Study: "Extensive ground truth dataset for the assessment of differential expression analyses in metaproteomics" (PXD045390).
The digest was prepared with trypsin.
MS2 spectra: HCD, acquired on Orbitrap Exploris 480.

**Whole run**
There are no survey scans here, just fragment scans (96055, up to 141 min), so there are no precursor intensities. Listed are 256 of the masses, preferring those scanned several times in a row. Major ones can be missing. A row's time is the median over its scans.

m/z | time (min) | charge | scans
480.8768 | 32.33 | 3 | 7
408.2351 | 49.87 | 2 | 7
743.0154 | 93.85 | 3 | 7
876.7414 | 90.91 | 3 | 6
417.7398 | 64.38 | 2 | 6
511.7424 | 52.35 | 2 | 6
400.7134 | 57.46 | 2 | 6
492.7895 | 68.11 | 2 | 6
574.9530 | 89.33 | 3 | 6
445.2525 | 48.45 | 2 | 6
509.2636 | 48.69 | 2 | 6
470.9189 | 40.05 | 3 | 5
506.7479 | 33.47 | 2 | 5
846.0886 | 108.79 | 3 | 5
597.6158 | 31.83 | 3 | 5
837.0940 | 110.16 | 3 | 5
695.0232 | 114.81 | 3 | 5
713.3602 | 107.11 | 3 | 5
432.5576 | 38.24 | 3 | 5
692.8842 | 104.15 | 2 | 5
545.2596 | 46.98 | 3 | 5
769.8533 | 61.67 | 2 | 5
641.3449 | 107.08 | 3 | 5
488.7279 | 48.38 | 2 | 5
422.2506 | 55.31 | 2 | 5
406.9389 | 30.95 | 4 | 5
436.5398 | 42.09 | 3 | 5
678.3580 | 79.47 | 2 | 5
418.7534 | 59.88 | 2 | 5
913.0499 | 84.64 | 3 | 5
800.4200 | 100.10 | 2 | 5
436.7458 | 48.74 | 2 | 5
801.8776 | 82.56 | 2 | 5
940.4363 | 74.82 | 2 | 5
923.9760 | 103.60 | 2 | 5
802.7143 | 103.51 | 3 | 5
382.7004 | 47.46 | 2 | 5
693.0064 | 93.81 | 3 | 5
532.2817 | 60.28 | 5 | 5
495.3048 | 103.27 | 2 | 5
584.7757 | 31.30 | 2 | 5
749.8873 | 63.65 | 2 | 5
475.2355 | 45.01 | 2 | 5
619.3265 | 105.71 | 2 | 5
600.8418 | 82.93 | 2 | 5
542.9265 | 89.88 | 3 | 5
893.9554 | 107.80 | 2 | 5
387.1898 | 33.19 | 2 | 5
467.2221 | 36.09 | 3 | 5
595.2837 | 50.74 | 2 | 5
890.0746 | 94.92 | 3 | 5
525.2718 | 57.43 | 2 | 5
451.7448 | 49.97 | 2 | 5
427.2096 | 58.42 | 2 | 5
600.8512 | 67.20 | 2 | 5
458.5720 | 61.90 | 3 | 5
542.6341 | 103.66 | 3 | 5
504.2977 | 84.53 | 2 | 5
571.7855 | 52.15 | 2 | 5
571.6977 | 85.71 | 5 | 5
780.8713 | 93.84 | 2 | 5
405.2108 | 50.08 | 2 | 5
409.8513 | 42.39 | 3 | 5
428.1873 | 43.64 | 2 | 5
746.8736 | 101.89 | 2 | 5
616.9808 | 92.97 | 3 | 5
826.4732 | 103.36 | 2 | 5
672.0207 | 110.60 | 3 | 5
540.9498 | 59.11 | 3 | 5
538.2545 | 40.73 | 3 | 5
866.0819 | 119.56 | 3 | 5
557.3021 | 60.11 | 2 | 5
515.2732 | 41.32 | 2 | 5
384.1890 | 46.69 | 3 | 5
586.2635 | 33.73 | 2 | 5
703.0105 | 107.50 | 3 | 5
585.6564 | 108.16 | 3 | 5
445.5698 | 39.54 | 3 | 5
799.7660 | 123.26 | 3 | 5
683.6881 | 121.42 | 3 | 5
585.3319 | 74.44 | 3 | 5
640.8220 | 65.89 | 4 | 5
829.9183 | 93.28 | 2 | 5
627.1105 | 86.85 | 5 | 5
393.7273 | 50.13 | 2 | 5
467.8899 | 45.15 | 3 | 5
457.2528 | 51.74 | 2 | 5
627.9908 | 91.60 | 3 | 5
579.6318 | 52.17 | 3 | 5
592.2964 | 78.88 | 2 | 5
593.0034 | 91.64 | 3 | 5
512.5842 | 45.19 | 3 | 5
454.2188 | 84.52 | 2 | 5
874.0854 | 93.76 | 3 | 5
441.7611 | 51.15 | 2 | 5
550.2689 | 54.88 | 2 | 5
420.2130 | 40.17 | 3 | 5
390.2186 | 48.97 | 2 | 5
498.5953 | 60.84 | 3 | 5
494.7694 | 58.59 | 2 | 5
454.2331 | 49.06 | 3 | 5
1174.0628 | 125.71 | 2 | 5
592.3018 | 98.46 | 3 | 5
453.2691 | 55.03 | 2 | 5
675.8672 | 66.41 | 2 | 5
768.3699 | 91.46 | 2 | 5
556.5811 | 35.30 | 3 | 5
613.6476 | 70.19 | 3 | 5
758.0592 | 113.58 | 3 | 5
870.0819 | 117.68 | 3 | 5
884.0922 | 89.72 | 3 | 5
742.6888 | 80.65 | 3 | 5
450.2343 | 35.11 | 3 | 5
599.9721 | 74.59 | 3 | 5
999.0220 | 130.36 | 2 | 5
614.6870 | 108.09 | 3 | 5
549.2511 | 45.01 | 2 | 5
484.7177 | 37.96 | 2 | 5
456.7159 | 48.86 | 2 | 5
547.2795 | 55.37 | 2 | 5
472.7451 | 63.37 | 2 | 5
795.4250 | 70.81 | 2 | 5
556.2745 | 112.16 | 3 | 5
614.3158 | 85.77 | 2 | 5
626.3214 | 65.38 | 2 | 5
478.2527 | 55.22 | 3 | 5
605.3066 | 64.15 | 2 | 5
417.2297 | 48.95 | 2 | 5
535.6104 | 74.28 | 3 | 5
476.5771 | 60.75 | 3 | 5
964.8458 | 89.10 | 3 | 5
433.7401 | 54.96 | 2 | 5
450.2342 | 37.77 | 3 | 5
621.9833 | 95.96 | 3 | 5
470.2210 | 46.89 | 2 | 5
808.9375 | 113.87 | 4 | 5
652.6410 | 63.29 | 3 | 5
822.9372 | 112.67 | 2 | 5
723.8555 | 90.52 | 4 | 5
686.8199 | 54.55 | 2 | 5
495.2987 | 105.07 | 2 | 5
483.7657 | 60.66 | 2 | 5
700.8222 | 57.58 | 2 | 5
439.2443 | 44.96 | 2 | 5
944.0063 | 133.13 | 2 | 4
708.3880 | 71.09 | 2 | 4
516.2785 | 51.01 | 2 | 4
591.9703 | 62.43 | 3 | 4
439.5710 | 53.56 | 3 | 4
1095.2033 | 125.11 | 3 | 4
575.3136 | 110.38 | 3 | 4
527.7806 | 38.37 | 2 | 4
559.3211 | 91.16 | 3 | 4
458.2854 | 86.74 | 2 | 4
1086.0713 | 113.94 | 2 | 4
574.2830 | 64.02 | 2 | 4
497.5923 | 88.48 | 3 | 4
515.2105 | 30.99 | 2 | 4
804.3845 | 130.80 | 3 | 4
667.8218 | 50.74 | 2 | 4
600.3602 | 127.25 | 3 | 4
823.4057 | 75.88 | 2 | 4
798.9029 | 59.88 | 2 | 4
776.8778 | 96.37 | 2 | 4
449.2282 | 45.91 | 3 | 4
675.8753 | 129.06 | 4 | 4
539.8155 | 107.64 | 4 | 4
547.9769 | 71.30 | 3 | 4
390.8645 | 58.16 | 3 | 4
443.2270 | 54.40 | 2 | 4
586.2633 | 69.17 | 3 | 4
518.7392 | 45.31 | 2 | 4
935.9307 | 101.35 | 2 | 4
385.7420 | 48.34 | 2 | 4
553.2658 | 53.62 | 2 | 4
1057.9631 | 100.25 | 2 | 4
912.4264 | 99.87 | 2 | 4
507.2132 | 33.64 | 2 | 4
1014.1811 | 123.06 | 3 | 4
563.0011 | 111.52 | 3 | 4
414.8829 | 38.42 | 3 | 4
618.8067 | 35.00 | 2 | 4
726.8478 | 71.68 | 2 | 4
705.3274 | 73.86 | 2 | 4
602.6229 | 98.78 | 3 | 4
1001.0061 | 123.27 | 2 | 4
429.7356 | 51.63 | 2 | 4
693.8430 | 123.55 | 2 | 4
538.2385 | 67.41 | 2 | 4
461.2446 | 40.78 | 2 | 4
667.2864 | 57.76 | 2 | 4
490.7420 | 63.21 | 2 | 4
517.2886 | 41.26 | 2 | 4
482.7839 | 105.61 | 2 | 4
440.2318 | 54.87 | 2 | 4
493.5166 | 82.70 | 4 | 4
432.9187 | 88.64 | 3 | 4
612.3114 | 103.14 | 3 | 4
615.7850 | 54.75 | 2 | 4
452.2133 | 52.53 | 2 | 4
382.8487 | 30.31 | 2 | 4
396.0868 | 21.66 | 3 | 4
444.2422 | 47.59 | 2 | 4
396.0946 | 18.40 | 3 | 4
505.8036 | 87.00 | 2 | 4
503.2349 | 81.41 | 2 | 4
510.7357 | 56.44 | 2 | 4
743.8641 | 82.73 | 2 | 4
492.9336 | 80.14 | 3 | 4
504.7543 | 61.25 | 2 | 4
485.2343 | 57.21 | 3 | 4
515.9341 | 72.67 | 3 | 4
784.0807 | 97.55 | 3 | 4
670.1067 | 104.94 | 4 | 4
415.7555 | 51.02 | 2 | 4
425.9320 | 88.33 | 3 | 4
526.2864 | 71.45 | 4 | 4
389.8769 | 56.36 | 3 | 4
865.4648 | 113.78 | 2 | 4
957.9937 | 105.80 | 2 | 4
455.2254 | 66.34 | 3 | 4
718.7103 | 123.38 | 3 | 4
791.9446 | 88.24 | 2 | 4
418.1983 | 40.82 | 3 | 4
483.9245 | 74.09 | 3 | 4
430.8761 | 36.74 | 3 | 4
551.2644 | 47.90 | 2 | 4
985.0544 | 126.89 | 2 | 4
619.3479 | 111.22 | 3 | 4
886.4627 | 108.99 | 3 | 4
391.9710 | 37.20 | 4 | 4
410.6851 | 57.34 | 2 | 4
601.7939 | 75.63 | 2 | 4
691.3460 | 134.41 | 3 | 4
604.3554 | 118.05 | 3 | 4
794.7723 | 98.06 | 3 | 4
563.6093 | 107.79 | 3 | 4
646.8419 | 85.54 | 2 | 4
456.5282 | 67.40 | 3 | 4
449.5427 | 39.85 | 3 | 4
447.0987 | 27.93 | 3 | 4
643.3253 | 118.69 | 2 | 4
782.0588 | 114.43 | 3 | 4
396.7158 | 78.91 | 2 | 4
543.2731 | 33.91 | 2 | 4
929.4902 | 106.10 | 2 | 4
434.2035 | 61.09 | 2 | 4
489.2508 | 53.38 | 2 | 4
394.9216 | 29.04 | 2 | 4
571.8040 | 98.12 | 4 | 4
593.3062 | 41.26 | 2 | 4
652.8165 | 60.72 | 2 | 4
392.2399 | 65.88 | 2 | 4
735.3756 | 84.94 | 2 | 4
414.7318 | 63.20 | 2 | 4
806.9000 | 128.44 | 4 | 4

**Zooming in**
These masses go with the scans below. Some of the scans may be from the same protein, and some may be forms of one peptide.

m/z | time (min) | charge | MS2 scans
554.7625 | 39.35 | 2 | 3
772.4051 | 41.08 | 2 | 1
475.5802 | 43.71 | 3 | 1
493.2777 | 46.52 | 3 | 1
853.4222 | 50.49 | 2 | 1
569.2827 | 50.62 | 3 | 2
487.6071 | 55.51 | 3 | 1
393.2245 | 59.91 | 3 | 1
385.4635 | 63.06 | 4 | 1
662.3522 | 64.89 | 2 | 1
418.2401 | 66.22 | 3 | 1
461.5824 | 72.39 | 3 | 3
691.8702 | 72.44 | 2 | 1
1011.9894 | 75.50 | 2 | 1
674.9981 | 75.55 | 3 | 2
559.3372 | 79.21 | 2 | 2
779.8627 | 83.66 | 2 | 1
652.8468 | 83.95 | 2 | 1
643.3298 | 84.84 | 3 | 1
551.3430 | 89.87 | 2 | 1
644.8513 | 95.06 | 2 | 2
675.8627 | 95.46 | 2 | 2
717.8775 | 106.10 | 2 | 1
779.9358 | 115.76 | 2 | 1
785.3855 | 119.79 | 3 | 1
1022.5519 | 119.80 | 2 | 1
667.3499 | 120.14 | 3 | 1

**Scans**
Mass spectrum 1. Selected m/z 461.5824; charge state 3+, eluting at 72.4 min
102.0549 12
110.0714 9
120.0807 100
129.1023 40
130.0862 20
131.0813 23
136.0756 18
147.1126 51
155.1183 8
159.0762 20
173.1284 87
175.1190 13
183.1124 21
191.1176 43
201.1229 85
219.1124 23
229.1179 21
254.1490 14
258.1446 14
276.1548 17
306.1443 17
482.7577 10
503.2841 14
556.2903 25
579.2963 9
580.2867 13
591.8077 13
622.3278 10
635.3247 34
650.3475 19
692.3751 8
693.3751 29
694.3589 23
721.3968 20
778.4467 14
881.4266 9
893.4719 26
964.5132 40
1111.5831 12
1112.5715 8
Leading candidate: LSAFADKFNIEK
P(correct): 99%
Other possibilities: none
Peak labels:
y1 147.1126
y2 276.1548
y4 503.2841
y5 650.3475
y6 778.4467
y7 893.4719
y8 964.5132
y8^2 482.7577
y9 1111.5831
y9^2 556.2903
y10^2 591.8077
y11^2 635.3247
b2 201.1229
y1-H2O 129.1023
y1-NH3 130.0862
y2-H2O 258.1446
b2-H2O 183.1124
b3-H2O 254.1490
a2 173.1284
int SA-CO 131.0813
int SA 159.0762
int AF-CO 191.1176
int AF 219.1124
int SAF 306.1443
immonium E 102.0549
immonium F 120.0807

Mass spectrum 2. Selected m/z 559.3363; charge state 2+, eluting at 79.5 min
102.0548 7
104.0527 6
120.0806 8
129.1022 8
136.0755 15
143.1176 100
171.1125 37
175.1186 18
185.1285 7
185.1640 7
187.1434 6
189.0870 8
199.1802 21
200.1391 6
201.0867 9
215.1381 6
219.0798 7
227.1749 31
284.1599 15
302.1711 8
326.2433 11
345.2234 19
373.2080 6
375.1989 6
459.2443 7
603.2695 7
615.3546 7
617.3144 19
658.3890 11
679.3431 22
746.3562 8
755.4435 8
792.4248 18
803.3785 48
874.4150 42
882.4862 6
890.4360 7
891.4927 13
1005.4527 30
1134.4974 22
Leading candidate: LLVLGTGVM(ox)AK
P(correct): 90%
Other possibilities: none
Peak labels:
y7 679.3431
y8 792.4248
y9 891.4927
b2 227.1749
b3 326.2433
y1-H2O 129.1022
y2-H2O 200.1391
a2 199.1802
immonium M 104.0527
Probably mixed in: AVSTLAEMAGESAFHR, 3+, precursor 559.61. Ions: b2 171.1125, y1 175.1186, y3 459.2443, y5 617.3144, y6 746.3562, y7 803.3785, y8 874.4150, y9 1005.4527, y10 1134.4974

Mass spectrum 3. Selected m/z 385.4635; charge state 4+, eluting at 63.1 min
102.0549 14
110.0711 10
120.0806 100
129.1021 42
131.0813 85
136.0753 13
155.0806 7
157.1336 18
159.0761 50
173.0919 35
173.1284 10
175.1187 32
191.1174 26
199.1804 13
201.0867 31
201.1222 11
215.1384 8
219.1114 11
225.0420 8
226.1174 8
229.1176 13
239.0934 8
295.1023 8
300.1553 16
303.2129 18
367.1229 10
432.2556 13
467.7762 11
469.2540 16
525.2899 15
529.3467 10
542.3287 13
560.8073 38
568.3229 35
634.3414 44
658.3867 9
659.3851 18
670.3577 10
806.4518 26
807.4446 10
Compared with scan 1, this peptide measures about 156.10 Da heavier. Recurring here: that scan's b2. Shifted by that mass, divided by the ion's charge: that scan's y1 to 303.2129 (y2 here), y2 to 432.2556 (y3 here), y4 to 659.3851 (y5 here), y5 to 806.4518 (y6 here), y8^2 to 560.8073 (y9^2 here).
Leading candidate: LSAFADKFNIEKR
P(correct): 99%
Other possibilities: none
Peak labels:
y1 175.1187
y2 303.2129
y3 432.2556
y5 659.3851
y6 806.4518
y7^2 467.7762
y8^2 525.2899
y9^2 560.8073
y10^2 634.3414
b2 201.1222
a2 173.1284
immonium E 102.0549
immonium F 120.0806

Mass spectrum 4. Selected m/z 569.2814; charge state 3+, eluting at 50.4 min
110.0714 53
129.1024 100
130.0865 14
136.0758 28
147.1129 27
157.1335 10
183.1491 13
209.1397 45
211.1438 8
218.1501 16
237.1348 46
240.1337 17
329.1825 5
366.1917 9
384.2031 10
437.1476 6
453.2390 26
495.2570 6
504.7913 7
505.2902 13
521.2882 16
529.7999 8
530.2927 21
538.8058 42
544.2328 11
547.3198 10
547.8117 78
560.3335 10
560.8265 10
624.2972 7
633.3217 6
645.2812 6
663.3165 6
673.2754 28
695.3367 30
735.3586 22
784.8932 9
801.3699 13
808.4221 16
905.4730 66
Leading candidate: HVFC(cam)EKPLAENYAK
P(correct): 99%
Other possibilities: none
Peak labels:
y1 147.1129
y2 218.1501
y4 495.2570
y5 624.2972
y6 695.3367
y7 808.4221
y8 905.4730
y8^2 453.2390
y12^2 735.3586
y13^2 784.8932
b2 237.1348
b3 384.2031
b4 544.2328
b5 673.2754
b6 801.3699
b11^2 663.3165
y1-H2O 129.1024
y1-NH3 130.0865
b3-H2O 366.1917
a2 209.1397
a5 645.2812
int PL-CO 183.1491
int PL 211.1438
int FC(cam)E 437.1476
immonium H 110.0714
immonium Y 136.0758

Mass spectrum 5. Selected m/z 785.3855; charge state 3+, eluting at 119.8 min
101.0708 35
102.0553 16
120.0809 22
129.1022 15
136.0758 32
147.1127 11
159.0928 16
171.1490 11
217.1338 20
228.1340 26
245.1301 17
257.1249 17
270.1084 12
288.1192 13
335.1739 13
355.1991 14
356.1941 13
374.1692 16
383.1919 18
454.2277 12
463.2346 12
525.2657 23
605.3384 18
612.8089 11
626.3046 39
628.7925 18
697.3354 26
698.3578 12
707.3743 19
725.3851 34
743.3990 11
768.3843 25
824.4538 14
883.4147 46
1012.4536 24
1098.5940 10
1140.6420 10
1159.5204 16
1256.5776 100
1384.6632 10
Leading candidate: EGTIAATVVQQPFEWAYQGMK
P(correct): 99%
Other possibilities: none
Peak labels:
y1 147.1127
y3 335.1739
y4 463.2346
y5 626.3046
y6 697.3354
y7 883.4147
y8 1012.4536
y9 1159.5204
y10 1256.5776
y10^2 628.7925
b3 288.1192
b8 743.3990
b11 1098.5940
y1-H2O 129.1022
b3-H2O 270.1084
b4-H2O 383.1919
b5-H2O 454.2277
b6-H2O 525.2657
b8-H2O 725.3851
b9-H2O 824.4538
a1 102.0553
int PF-CO 217.1338
int VQ 228.1340
int PF 245.1301
int QQ 257.1249
int VQQ 356.1941
int PFE 374.1692
immonium Q 101.0708
immonium F 120.0809
immonium Y 136.0758
immonium W 159.0928

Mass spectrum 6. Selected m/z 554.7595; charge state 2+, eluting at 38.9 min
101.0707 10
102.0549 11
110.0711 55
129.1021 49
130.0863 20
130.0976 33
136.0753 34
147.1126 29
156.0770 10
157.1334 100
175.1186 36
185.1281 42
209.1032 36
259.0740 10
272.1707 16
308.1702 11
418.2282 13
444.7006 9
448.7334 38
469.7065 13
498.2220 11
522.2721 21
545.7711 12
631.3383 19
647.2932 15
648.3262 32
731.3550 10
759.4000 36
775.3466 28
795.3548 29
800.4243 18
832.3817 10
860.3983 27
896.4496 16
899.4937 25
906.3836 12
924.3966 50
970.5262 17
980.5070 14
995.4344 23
Leading candidate: ALEM(ox)TEAAEK
P(correct): 90%
Other possibilities: none
Peak labels:
y1 147.1126
y4 418.2282
y7 795.3548
y8 924.3966
b2 185.1281
y1-H2O 129.1021
y1-NH3 130.0863
y7-CH4SO 731.3550
y8-CH4SO 860.3983
y8-H2O 906.3836
a2 157.1334
immonium E 102.0549

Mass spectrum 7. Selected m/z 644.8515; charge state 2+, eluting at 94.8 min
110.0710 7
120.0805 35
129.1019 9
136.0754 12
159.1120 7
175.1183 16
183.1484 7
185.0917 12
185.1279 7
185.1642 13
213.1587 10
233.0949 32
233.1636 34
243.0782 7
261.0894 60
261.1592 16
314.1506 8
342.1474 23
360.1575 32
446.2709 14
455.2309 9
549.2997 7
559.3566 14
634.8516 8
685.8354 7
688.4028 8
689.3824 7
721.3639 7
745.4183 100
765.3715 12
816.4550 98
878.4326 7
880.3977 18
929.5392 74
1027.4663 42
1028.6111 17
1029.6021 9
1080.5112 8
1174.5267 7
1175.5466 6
Leading candidate: EMVLAGELGTIR
P(correct): 99%
Other possibilities: none
Peak labels:
y1 175.1183
y4 446.2709
y5 559.3566
y6 688.4028
y7 745.4183
y8 816.4550
y9 929.5392
y10 1028.6111
b2 261.0894
b3 360.1575
b2-H2O 243.0782
b3-H2O 342.1474
b4-H2O 455.2309
a2 233.0949
int LA 185.1279
int VL-CO 185.1642
int VL 213.1587

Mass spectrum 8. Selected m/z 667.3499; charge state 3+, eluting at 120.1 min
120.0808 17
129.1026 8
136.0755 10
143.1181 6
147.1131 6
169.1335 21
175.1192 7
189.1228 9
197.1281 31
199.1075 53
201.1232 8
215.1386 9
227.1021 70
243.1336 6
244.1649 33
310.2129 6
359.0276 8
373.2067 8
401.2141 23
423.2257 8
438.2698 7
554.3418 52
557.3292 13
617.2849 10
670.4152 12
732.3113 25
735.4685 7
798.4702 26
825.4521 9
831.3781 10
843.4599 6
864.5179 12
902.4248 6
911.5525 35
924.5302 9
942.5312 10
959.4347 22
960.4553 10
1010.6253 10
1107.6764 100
Leading candidate: FPLIDGVTVVGAVDTDPER
P(correct): 99%
Other possibilities: none
Peak labels:
y1 175.1192
y3 401.2141
y5 617.2849
y6 732.3113
y7 831.3781
y8 902.4248
y9 959.4347
b8 843.4599
b9 942.5312
b8-H2O 825.4521
b9-H2O 924.5302
immonium F 120.0808

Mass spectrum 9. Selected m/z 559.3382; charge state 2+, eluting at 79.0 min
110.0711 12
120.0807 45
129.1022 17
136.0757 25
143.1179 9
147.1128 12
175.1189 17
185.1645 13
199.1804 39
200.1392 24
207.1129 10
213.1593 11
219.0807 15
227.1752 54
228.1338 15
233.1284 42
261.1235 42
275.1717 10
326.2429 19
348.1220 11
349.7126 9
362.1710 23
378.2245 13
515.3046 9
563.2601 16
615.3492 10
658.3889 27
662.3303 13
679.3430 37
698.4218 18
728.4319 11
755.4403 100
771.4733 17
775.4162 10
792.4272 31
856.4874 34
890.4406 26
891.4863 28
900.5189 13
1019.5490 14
Same precursor as scan 2. Shared peaks include that scan's b2, b3, y7 and y8.
Leading candidate: LLVLGTGVM(ox)AK
P(correct): 99%
Other possibilities: none
Peak labels:
y1 147.1128
y7 679.3430
y8 792.4272
b2 227.1752
b3 326.2429
b9 900.5189
y1-H2O 129.1022
y2-H2O 200.1392
y7-CH4SO 615.3492
y8-CH4SO 728.4319
a2 199.1804
Probably mixed in: NLDLVMGAER, 2+, precursor 559.29. Ions: y1 175.1189, b2 228.1338, y5 563.2601, y6 662.3303, y7 775.4162, y8 890.4406

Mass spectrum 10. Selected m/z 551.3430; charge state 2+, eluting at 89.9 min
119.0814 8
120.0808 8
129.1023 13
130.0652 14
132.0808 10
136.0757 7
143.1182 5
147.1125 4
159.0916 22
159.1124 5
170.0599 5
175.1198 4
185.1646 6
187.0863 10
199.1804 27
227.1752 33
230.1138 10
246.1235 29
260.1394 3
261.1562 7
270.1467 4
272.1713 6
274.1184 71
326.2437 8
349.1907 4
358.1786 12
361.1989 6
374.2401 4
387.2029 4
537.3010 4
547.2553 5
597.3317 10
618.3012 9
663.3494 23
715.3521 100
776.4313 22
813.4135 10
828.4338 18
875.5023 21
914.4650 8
Compared with scan 2, this peptide measures about 15.99 Da lighter. The peaks in common include scan 2's b2 and b3. Moved by the same mass: scan 2's y7 to 663.3494, y8 to 776.4313, y9 to 875.5023.
Leading candidate: LLVLGTGVMAK
P(correct): 90%
Other possibilities: none
Peak labels:
y1 147.1125
y3 349.1907
y7 663.3494
y8 776.4313
y9 875.5023
b2 227.1752
b3 326.2437
y1-H2O 129.1023
a2 199.1804
Probably mixed in: SWLPAGEWR, 2+, precursor 551.28. Ions: y1 175.1198, b2 274.1184, y2 361.1989, b3 387.2029, y5 618.3012, y6 715.3521, y7 828.4338

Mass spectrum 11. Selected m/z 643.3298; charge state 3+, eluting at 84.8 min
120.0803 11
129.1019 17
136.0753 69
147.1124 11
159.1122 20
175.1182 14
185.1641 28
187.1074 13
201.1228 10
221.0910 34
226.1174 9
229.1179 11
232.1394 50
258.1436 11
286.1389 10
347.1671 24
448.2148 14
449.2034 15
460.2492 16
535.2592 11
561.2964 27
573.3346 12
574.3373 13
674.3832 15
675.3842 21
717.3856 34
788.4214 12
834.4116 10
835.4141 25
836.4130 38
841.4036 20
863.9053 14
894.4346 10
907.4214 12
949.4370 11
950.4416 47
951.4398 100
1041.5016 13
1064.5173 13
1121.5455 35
Leading candidate: KPNTDDLGLDAAGVITDGR
P(correct): 99%
Other possibilities: none
Peak labels:
y1 175.1182
y2 232.1394
y3 347.1671
y4 448.2148
y5 561.2964
y7 717.3856
y8 788.4214
b8 841.4036
b10^2 535.2592
int DLG 286.1389
Probably mixed in: YGIDC(cam)TLIDGR, 2+, precursor 641.81. Ions: b2 221.0910, b4 449.2034, y4 460.2492, y5 573.3346, y6 674.3832, y7 834.4116, y8 949.4370

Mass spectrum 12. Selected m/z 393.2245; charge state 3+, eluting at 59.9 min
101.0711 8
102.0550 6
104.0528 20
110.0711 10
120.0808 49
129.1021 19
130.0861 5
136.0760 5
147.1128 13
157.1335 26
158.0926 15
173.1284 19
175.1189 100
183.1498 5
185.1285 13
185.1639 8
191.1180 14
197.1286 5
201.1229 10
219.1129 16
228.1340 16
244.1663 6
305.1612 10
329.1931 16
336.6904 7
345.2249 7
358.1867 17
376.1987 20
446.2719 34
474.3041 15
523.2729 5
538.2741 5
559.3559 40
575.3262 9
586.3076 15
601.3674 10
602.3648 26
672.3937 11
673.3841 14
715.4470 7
Leading candidate: unassigned

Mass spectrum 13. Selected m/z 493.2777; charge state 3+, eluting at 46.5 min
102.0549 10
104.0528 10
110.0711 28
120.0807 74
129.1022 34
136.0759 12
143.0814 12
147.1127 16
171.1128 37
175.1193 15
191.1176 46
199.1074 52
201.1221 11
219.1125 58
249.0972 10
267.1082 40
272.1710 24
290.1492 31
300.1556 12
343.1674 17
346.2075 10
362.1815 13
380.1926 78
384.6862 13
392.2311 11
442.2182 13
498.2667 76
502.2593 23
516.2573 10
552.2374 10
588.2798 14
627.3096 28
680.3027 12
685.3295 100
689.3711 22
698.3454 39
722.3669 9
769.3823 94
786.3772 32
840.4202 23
Leading candidate: no peptide assigned

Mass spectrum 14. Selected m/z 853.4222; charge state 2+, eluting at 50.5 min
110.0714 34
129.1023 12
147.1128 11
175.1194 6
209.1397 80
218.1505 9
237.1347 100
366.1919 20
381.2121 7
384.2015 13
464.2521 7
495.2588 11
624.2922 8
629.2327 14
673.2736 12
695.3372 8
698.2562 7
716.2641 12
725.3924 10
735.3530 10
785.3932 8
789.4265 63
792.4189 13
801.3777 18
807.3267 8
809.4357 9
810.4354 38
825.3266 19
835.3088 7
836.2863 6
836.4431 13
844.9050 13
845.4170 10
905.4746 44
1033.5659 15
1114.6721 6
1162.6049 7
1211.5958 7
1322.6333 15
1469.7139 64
The same neutral mass as scan 4, at another charge and at about the same time. Recurring here: scan 4's b6, y1, y2, y4, y5, y6, y8 and y12^2.
Leading candidate: HVFC(cam)EKPLAENYAK
P(correct): 99%
Other possibilities: none
Peak labels:
y1 147.1128
y2 218.1505
y3 381.2121
y4 495.2588
y5 624.2922
y6 695.3372
y8 905.4746
y9 1033.5659
y10 1162.6049
y11 1322.6333
y12 1469.7139
y12^2 735.3530
b2 237.1347
b3 384.2015
b5 673.2736
b6 801.3777
b10 1211.5958
y1-H2O 129.1023
b3-H2O 366.1919
a2 209.1397
precursor-NH3^2 844.9050
immonium H 110.0714

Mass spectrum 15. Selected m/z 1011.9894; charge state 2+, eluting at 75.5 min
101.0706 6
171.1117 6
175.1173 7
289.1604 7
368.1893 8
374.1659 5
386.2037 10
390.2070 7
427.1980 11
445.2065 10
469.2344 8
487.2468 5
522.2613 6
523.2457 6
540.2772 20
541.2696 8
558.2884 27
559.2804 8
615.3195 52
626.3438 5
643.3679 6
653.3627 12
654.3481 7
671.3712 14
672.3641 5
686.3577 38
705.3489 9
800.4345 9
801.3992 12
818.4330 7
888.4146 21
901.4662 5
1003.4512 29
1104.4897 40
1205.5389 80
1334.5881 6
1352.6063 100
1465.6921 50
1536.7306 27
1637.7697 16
Leading candidate: IGSQTALFTTDSDAPQTNR
P(correct): 99%
Other possibilities: none
Peak labels:
y1 175.1173
y2 289.1604
y3 390.2070
y5 615.3195
y6 686.3577
y8 888.4146
y9 1003.4512
y10 1104.4897
y11 1205.5389
y12 1352.6063
y13 1465.6921
y14 1536.7306
y15 1637.7697
b2 171.1117
b4 386.2037
b5 487.2468
b6 558.2884
b7 671.3712
b8 818.4330
y12-H2O 1334.5881
b4-H2O 368.1893
b5-H2O 469.2344
b6-H2O 540.2772
b6-NH3 541.2696
b7-H2O 653.3627
b7-NH3 654.3481
b8-H2O 800.4345
b9-H2O 901.4662
int GSQT 374.1659
immonium Q 101.0706

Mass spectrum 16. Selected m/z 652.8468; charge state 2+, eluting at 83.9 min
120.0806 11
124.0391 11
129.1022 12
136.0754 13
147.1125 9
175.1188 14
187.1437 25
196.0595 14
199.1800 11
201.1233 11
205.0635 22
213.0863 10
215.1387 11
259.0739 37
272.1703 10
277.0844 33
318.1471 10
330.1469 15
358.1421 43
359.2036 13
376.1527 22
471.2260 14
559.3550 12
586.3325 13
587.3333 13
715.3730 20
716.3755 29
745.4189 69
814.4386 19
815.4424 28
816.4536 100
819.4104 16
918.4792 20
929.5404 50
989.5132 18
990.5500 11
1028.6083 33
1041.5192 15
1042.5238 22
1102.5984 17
Against scan 7, this peptide measures about 15.99 Da heavier. Recurring here: scan 7's y1, y5, y7, y8, y9 and y10. Moved by the same mass: scan 7's b2 to 277.0844, b3 to 376.1527.
Leading candidate: EM(ox)VLAGELGTIR
P(correct): 99%
Other possibilities: none
Peak labels:
y1 175.1188
y5 559.3550
y7 745.4189
y8 816.4536
y9 929.5404
y10 1028.6083
b2 277.0844
b3 376.1527
b2-CH4SO 213.0863
b2-H2O 259.0739
b3-H2O 358.1421
b4-H2O 471.2260
int TI-CO 187.1437
int TI 215.1387
Probably mixed in: GM(ox)LAVDLVESEK, 2+, precursor 653.83. Ions: y1 147.1125, b2 205.0635, b3 318.1471, y7 819.4104, y8 918.4792, y9 989.5132, y10 1102.5984

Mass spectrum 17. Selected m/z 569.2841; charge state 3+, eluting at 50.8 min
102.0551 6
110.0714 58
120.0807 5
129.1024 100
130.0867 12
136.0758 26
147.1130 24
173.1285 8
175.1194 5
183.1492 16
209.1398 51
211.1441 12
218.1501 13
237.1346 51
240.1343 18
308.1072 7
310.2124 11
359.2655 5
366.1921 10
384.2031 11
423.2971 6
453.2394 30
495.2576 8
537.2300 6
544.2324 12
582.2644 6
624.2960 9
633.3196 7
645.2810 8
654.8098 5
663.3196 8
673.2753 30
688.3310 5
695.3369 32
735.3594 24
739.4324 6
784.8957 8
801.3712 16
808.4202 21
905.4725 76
The same neutral mass as scan 14, at another charge and at about the same time. Shared peaks include scan 14's b6, y1, y2, y4, y5, y6, y8 and y12^2.
Leading candidate: HVFC(cam)EKPLAENYAK
P(correct): 99%
Other possibilities: none
Peak labels:
y1 147.1130
y2 218.1501
y4 495.2576
y5 624.2960
y6 695.3369
y7 808.4202
y8 905.4725
y8^2 453.2394
y12^2 735.3594
y13^2 784.8957
b2 237.1346
b3 384.2031
b4 544.2324
b5 673.2753
b6 801.3712
b11^2 663.3196
y1-H2O 129.1024
y1-NH3 130.0867
b3-H2O 366.1921
b11-NH3^2 654.8098
a2 209.1398
a5 645.2810
int PL-CO 183.1492
int PL 211.1441
int FC(cam) 308.1072
int PLAENY 688.3310
immonium E 102.0551
immonium H 110.0714
immonium F 120.0807
immonium Y 136.0758

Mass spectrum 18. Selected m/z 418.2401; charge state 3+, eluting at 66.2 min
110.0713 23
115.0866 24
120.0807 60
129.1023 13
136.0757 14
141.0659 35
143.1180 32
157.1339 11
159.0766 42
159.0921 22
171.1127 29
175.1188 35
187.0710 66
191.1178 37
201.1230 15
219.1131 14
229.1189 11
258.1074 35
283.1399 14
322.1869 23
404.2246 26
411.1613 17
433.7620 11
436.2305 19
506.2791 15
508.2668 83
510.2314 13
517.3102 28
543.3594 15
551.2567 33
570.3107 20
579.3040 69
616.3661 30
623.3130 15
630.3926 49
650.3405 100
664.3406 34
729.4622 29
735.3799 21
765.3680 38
Leading candidate: IDASHVLIATGR
P(correct): 99%
Other possibilities: none
Peak labels:
y1 175.1188
y4 404.2246
y5 517.3102
y6 630.3926
y7 729.4622
y8^2 433.7620
y11^2 570.3107
b2 229.1189
b6 623.3130
a2 201.1230
int DASH 411.1613
immonium H 110.0713
Probably mixed in: ADAAWFR, 2+, precursor 418.71. Ions: b2 187.0710, b3 258.1074, y2 322.1869, y3 508.2668, y4 579.3040, y5 650.3405, y6 765.3680

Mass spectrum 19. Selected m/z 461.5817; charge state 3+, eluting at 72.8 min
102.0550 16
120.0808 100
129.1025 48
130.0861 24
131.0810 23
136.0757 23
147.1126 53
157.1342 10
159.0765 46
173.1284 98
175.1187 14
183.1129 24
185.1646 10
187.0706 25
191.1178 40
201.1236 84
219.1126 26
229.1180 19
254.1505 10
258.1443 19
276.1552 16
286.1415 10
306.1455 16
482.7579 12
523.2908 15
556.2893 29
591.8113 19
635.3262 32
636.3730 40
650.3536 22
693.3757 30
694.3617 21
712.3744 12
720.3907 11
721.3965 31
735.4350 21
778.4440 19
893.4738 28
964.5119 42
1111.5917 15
Same precursor as scan 1 and at about the same time. The peaks in common include that scan's y5, y6, y7, y8, y8^2, y9^2, y10^2 and y11^2.
Leading candidate: LSAFADKFNIEK
P(correct): 99%
Other possibilities: none
Peak labels:
y1 147.1126
y2 276.1552
y5 650.3536
y6 778.4440
y7 893.4738
y8 964.5119
y8^2 482.7579
y9^2 556.2893
y10^2 591.8113
y11^2 635.3262
b2 201.1236
y1-H2O 129.1025
y1-NH3 130.0861
y2-H2O 258.1443
b2-H2O 183.1129
b3-H2O 254.1505
a2 173.1284
int SA-CO 131.0810
int SA 159.0765
int AD 187.0706
int AF-CO 191.1178
int AF 219.1126
int SAF 306.1455
immonium E 102.0550
immonium F 120.0808

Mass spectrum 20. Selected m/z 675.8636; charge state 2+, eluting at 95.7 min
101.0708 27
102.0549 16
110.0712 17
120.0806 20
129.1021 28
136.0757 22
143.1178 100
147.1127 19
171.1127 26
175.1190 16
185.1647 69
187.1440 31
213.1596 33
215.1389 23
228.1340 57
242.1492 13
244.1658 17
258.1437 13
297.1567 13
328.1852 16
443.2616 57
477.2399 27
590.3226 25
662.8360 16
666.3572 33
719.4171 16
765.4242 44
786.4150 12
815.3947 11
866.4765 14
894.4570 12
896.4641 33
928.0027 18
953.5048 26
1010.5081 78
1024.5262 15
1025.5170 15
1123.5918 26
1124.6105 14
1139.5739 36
Leading candidate: AGVINMVNLTYR
P(correct): 99%
Other possibilities: none
Peak labels:
y1 175.1190
y5 666.3572
y6 765.4242
y7 896.4641
y8 1010.5081
y9 1123.5918
b3 228.1340
a2 101.0708
immonium Y 136.0757

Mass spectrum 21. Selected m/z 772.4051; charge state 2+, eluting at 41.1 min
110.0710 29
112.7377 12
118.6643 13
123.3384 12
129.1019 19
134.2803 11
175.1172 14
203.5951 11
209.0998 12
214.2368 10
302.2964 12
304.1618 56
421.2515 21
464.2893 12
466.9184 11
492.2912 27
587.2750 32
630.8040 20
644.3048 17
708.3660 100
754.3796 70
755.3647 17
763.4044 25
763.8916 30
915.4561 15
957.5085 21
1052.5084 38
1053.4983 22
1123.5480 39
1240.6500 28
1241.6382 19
Leading candidate: LAVHAHNTLPADER
P(correct): 99%
Other possibilities: none
Peak labels:
y1 175.1172
y2 304.1618
y5 587.2750
y8 915.4561
y9 1052.5084
y10 1123.5480
y11^2 630.8040
b4 421.2515
b5 492.2912
b9 957.5085
b12 1240.6500
precursor-H2O^2 763.4044
precursor-NH3^2 763.8916
immonium H 110.0710

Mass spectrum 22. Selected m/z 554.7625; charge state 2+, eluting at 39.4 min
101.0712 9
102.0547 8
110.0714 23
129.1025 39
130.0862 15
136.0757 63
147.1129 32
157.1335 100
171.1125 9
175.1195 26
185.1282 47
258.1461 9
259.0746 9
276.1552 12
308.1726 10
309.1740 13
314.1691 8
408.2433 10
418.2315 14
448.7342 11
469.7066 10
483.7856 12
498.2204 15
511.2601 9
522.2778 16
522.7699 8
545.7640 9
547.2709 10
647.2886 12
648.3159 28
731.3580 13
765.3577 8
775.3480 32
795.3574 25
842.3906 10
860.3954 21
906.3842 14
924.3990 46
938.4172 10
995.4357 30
The same precursor as scan 6 and at about the same time. The peaks in common include that scan's b2, y1, y4, y7 and y8.
Leading candidate: ALEM(ox)TEAAEK
P(correct): 98%
Other possibilities: none
Peak labels:
y1 147.1129
y2 276.1552
y4 418.2315
y5 547.2709
y6 648.3159
y7 795.3574
y8 924.3990
b2 185.1282
b3 314.1691
y1-H2O 129.1025
y1-NH3 130.0862
y2-H2O 258.1461
y7-CH4SO 731.3580
y8-CH4SO 860.3954
y8-H2O 906.3842
a2 157.1335
precursor-H2O^2 545.7640
immonium E 102.0547

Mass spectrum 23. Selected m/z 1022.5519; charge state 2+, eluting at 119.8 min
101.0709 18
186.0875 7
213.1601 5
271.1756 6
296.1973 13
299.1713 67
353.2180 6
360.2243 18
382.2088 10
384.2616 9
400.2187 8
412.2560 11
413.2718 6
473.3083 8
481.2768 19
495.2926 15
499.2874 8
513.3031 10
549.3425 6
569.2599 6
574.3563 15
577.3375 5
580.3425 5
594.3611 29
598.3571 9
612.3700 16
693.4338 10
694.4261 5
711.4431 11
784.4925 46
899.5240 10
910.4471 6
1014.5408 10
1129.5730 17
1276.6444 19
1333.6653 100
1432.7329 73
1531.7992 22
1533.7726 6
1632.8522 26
Leading candidate: LGQITVVGFDDDPITLGGVK
P(correct): 99%
Other possibilities: none
Peak labels:
y4 360.2243
y5 473.3083
y6 574.3563
y8 784.4925
y9 899.5240
y10 1014.5408
y11 1129.5730
y12 1276.6444
y13 1333.6653
y14 1432.7329
y15 1531.7992
y16 1632.8522
b3 299.1713
b4 412.2560
b5 513.3031
b6 612.3700
b7 711.4431
b5-H2O 495.2926
b6-H2O 594.3611
b7-H2O 693.4338
a3 271.1756
a4 384.2616
int GQ 186.0875
int GQIT 400.2187
immonium Q 101.0709

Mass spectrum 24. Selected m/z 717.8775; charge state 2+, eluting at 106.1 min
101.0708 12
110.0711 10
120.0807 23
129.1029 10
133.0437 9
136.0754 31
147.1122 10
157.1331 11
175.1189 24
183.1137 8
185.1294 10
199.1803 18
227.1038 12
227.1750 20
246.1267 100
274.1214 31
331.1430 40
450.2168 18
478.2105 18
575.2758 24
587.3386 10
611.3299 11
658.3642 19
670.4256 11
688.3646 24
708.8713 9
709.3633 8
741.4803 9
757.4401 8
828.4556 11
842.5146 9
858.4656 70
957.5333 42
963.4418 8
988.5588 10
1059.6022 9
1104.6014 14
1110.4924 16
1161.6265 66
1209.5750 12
Leading candidate: C(cam)IGFVGLLGADNAK
P(correct): 99%
Other possibilities: none
Peak labels:
y1 147.1122
y6 575.2758
y7 688.3646
y9 858.4656
y10 957.5333
y11 1104.6014
y12 1161.6265
b2 274.1214
b3 331.1430
b4 478.2105
y1-H2O 129.1029
a1 133.0437
a2 246.1267
a4 450.2168
precursor-H2O^2 708.8713
precursor-NH3^2 709.3633
int LL-CO 199.1803
int LL 227.1750
immonium F 120.0807

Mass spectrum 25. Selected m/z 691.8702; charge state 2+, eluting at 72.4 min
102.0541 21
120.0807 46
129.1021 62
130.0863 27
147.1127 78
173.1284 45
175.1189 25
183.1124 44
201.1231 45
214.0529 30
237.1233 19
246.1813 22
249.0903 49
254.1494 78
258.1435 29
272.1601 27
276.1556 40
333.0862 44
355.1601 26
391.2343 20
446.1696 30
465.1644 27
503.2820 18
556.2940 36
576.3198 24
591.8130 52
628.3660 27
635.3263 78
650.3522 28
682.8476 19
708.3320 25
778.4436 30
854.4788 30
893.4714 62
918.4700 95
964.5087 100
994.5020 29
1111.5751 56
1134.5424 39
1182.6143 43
The same neutral mass as scan 1, at another charge and at about the same time. Recurring here: that scan's y5, y6, y7, y8, y9, y9^2, y10^2 and y11^2.
Leading candidate: LSAFADKFNIEK
P(correct): 99%
Other possibilities: none
Peak labels:
y1 147.1127
y2 276.1556
y4 503.2820
y5 650.3522
y6 778.4436
y7 893.4714
y8 964.5087
y9 1111.5751
y9^2 556.2940
y10 1182.6143
y10^2 591.8130
y11^2 635.3263
b2 201.1231
b3 272.1601
b9 994.5020
y1-H2O 129.1021
y1-NH3 130.0863
y2-H2O 258.1435
b2-H2O 183.1124
b3-H2O 254.1494
a2 173.1284
immonium E 102.0541
immonium F 120.0807

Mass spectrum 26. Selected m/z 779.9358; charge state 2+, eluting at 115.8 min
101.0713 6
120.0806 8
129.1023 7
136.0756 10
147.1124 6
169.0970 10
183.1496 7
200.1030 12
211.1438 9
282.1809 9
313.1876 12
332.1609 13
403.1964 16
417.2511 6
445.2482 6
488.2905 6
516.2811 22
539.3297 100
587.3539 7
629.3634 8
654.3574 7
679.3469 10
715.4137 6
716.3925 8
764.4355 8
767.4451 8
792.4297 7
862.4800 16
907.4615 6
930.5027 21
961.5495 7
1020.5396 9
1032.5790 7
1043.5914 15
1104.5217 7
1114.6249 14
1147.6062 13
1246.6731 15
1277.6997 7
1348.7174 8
Leading candidate: IPAYALYIDPPLGR
P(correct): 99%
Other possibilities: none
Peak labels:
y5 539.3297
y6 654.3574
y7 767.4451
y8 930.5027
y9 1043.5914
y10 1114.6249
y11 1277.6997
y12 1348.7174
b2 211.1438
b3 282.1809
b4 445.2482
b5 516.2811
b6 629.3634
b7 792.4297
b9 1020.5396
a2 183.1496
a4 417.2511
a7 764.4355
int PA 169.0970
int PAY 332.1609
int PAYA 403.1964
int PAYALY 679.3469
immonium Y 136.0756

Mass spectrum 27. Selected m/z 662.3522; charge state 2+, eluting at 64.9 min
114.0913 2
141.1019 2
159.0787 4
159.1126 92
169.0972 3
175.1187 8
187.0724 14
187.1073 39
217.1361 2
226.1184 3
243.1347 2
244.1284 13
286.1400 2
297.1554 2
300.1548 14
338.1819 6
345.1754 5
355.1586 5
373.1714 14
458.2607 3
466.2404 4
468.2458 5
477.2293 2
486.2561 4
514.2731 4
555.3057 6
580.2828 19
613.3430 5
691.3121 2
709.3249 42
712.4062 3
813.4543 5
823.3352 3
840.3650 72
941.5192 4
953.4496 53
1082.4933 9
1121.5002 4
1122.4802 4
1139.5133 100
Leading candidate: DVPAGATVVGNPAR
P(correct): 90%
Other possibilities: none
Peak labels:
y1 175.1187
y5 514.2731
y6 613.3430
y7 712.4062
y8 813.4543
y10 941.5192
y12^2 555.3057
a2 187.1073
Probably mixed in: SVGELMENQYR, 2+, precursor 663.31. Ions: b3 244.1284, y2 338.1819, b4 373.1714, y3 466.2404, b5 486.2561, y4 580.2828, y5 709.3249, y6 840.3650, y7 953.4496, y8 1082.4933, y9 1139.5133

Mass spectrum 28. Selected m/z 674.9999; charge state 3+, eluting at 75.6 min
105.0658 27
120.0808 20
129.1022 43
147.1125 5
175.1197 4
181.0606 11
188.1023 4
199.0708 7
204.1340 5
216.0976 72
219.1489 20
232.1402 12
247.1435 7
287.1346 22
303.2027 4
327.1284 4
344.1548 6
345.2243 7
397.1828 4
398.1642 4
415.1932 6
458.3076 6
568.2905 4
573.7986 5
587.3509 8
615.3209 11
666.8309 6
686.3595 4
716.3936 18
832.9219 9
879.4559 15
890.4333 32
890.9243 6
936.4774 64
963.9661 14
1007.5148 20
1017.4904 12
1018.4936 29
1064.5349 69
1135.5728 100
The same neutral mass as scan 15, in a different charge state and at about the same time. The peaks in common include scan 15's y1, y5 and y6.
Leading candidate: IGSQTALFTTDSDAPQTNR
P(correct): 60%
Other possibilities: none
Peak labels:
y1 175.1197
y5 615.3209
y6 686.3595
b11 1135.5728
immonium F 120.0808
Probably mixed in: SQAGAGYEELLGR, 2+, precursor 675.84. Ions: b2 216.0976, y2 232.1402, b3 287.1346, b4 344.1548, y3 345.2243, b5 415.1932, y4 458.3076, y5 587.3509, y6 716.3936, y7 879.4559, y8 936.4774, y9 1007.5148, y10 1064.5349

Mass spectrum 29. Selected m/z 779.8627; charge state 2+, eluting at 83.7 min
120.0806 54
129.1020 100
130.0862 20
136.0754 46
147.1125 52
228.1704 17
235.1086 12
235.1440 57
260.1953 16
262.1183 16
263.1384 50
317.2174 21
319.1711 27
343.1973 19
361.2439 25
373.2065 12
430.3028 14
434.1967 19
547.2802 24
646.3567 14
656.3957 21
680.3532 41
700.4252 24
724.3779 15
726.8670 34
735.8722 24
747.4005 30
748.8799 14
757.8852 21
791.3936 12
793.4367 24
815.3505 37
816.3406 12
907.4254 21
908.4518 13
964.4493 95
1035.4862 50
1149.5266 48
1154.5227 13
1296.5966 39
Leading candidate: VYFNAGC(cam)TVLDSGR
P(correct): 90%
Other possibilities: none
Peak labels:
y3 319.1711
y4 434.1967
y5 547.2802
y6 646.3567
y7 747.4005
y8 907.4254
y9 964.4493
y10 1035.4862
y11 1149.5266
y12 1296.5966
b2 263.1384
a2 235.1440
int FN 262.1183
immonium F 120.0806
immonium Y 136.0754

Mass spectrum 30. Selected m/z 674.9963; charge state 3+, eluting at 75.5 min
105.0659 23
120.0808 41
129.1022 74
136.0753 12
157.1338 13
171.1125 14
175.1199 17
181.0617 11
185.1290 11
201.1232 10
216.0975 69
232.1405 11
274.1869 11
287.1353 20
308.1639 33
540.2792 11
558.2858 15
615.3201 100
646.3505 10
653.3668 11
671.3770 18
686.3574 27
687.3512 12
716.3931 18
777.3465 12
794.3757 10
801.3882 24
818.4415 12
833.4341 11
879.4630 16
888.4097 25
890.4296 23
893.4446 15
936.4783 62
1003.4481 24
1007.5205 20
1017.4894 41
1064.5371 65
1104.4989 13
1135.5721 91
The same neutral mass as scan 15, in a different charge state and at about the same time. The peaks in common include scan 15's b7, b8, y1, y5, y6, y8, y9 and y10.
Leading candidate: IGSQTALFTTDSDAPQTNR
P(correct): 99%
Other possibilities: none
Peak labels:
y1 175.1199
y5 615.3201
y5^2 308.1639
y6 686.3574
y7 801.3882
y8 888.4097
y9 1003.4481
y10 1104.4989
b2 171.1125
b6 558.2858
b7 671.3770
b8 818.4415
b11 1135.5721
b6-H2O 540.2792
b7-H2O 653.3668
int AL-CO 157.1338
int AL 185.1290
immonium F 120.0808
Probably mixed in: SQAGAGYEELLGR, 2+, precursor 675.84. Ions: b2 216.0975, y2 232.1405, b3 287.1353, y6 716.3931, y7 879.4630, y8 936.4783, y9 1007.5205, y10 1064.5371

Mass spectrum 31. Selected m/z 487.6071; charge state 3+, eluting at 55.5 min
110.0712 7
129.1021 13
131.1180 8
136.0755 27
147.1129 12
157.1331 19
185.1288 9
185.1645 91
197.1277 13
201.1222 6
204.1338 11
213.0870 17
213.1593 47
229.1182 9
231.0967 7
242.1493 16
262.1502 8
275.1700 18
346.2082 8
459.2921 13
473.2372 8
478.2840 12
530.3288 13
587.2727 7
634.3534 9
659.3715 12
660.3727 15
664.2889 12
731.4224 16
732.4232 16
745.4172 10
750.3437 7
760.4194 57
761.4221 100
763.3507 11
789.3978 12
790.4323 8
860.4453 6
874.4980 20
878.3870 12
Leading candidate: IHHPTTMALIAAGK
P(correct): 90%
Other possibilities: none
Peak labels:
y1 147.1129
y2 204.1338
y3 275.1700
y4 346.2082
y5 459.2921
y1-H2O 129.1021
immonium H 110.0712

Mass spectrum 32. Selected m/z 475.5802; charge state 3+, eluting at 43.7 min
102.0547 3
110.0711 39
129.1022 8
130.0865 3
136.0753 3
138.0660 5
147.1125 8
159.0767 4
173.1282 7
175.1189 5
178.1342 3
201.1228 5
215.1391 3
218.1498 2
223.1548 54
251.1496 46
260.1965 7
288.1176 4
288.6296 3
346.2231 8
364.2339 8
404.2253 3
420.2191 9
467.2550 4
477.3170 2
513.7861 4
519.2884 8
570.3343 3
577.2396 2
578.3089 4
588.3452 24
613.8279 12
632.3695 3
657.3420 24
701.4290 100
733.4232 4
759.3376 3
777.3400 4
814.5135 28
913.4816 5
Leading candidate: no peptide assigned

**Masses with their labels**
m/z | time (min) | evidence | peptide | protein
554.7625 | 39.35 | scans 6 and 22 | ALEM(ox)TEAAEK | GFO/IDH/MocA family oxidoreductase (Q1MD05)
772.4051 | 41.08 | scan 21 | LAVHAHNTLPADER | Nodulation protein L (Q1MMR0)
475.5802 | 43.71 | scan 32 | no label | -
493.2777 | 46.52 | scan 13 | no label | -
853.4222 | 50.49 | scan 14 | HVFC(cam)EKPLAENYAK | GFO/IDH/MocA family oxidoreductase (Q1MD05)
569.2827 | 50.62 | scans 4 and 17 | HVFC(cam)EKPLAENYAK | GFO/IDH/MocA family oxidoreductase (Q1MD05)
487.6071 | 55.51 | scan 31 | IHHPTTMALIAAGK | GFO/IDH/MocA family oxidoreductase (Q1MD05)
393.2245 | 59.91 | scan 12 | no label | -
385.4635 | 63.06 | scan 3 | LSAFADKFNIEKR | GFO/IDH/MocA family oxidoreductase (Q1MD05)
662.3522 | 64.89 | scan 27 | DVPAGATVVGNPAR | Nodulation protein L (Q1MMR0)
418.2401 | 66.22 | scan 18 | IDASHVLIATGR | Heavy metal resistance protein (Q1M602)
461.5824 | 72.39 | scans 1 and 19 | LSAFADKFNIEK | GFO/IDH/MocA family oxidoreductase (Q1MD05)
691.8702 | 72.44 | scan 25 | LSAFADKFNIEK | GFO/IDH/MocA family oxidoreductase (Q1MD05)
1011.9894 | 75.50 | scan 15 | IGSQTALFTTDSDAPQTNR | Solute-binding component of ABC transporter (Q1MGI1)
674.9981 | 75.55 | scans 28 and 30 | IGSQTALFTTDSDAPQTNR | Solute-binding component of ABC transporter (Q1MGI1)
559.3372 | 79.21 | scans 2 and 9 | LLVLGTGVM(ox)AK | GFO/IDH/MocA family oxidoreductase (Q1MD05)
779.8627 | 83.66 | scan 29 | VYFNAGC(cam)TVLDSGR | Nodulation protein L (Q1MMR0)
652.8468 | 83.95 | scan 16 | EM(ox)VLAGELGTIR | GFO/IDH/MocA family oxidoreductase (Q1MD05)
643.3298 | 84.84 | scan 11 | KPNTDDLGLDAAGVITDGR | Heavy metal resistance protein (Q1M602)
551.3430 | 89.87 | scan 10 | LLVLGTGVMAK | GFO/IDH/MocA family oxidoreductase (Q1MD05)
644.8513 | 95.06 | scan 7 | EMVLAGELGTIR | GFO/IDH/MocA family oxidoreductase (Q1MD05)
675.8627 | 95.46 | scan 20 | AGVINMVNLTYR | GFO/IDH/MocA family oxidoreductase (Q1MD05)
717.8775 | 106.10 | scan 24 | C(cam)IGFVGLLGADNAK | Solute-binding component of ABC transporter (Q1MGI1)
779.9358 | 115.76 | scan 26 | IPAYALYIDPPLGR | Heavy metal resistance protein (Q1M602)
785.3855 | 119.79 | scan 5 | EGTIAATVVQQPFEWAYQGMK | Solute-binding component of ABC transporter (Q1MGI1)
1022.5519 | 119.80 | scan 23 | LGQITVVGFDDDPITLGGVK | Solute-binding component of ABC transporter (Q1MGI1)
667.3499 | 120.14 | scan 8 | FPLIDGVTVVGAVDTDPER | GFO/IDH/MocA family oxidoreductase (Q1MD05)

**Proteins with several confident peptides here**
- Scans 1, 2, 3, 4, 6, 7, 8, 9, 10, 14, 16, 17, 19, 20, 22, 25 and 31: 9 peptides of GFO/IDH/MocA family oxidoreductase (RL3685, Q1MD05, Rhizobium johnstonii). These scans cover residues 3-13, 19-50, 74-123 and 133-144 of its 347 residues.
- Scans 5, 15, 23, 24 and 30: 4 peptides of Solute-binding component of ABC transporter (RL2448, Q1MGI1, Rhizobium johnstonii). These scans cover residues 108-126, 155-168 and 236-276 of its 320 residues. Scan 28 may belong here too.
- Scans 11, 18 and 26: 3 peptides of Heavy metal resistance protein (pRL110384, Q1M602, Rhizobium johnstonii). These scans cover residues 252-282 and 337-350 of its 453 residues.
- Scans 21, 27 and 29: 3 peptides of Nodulation protein L (RL0252, Q1MMR0, Rhizobium johnstonii). These scans cover residues 31-44, 82-95 and 167-180 of its 182 residues.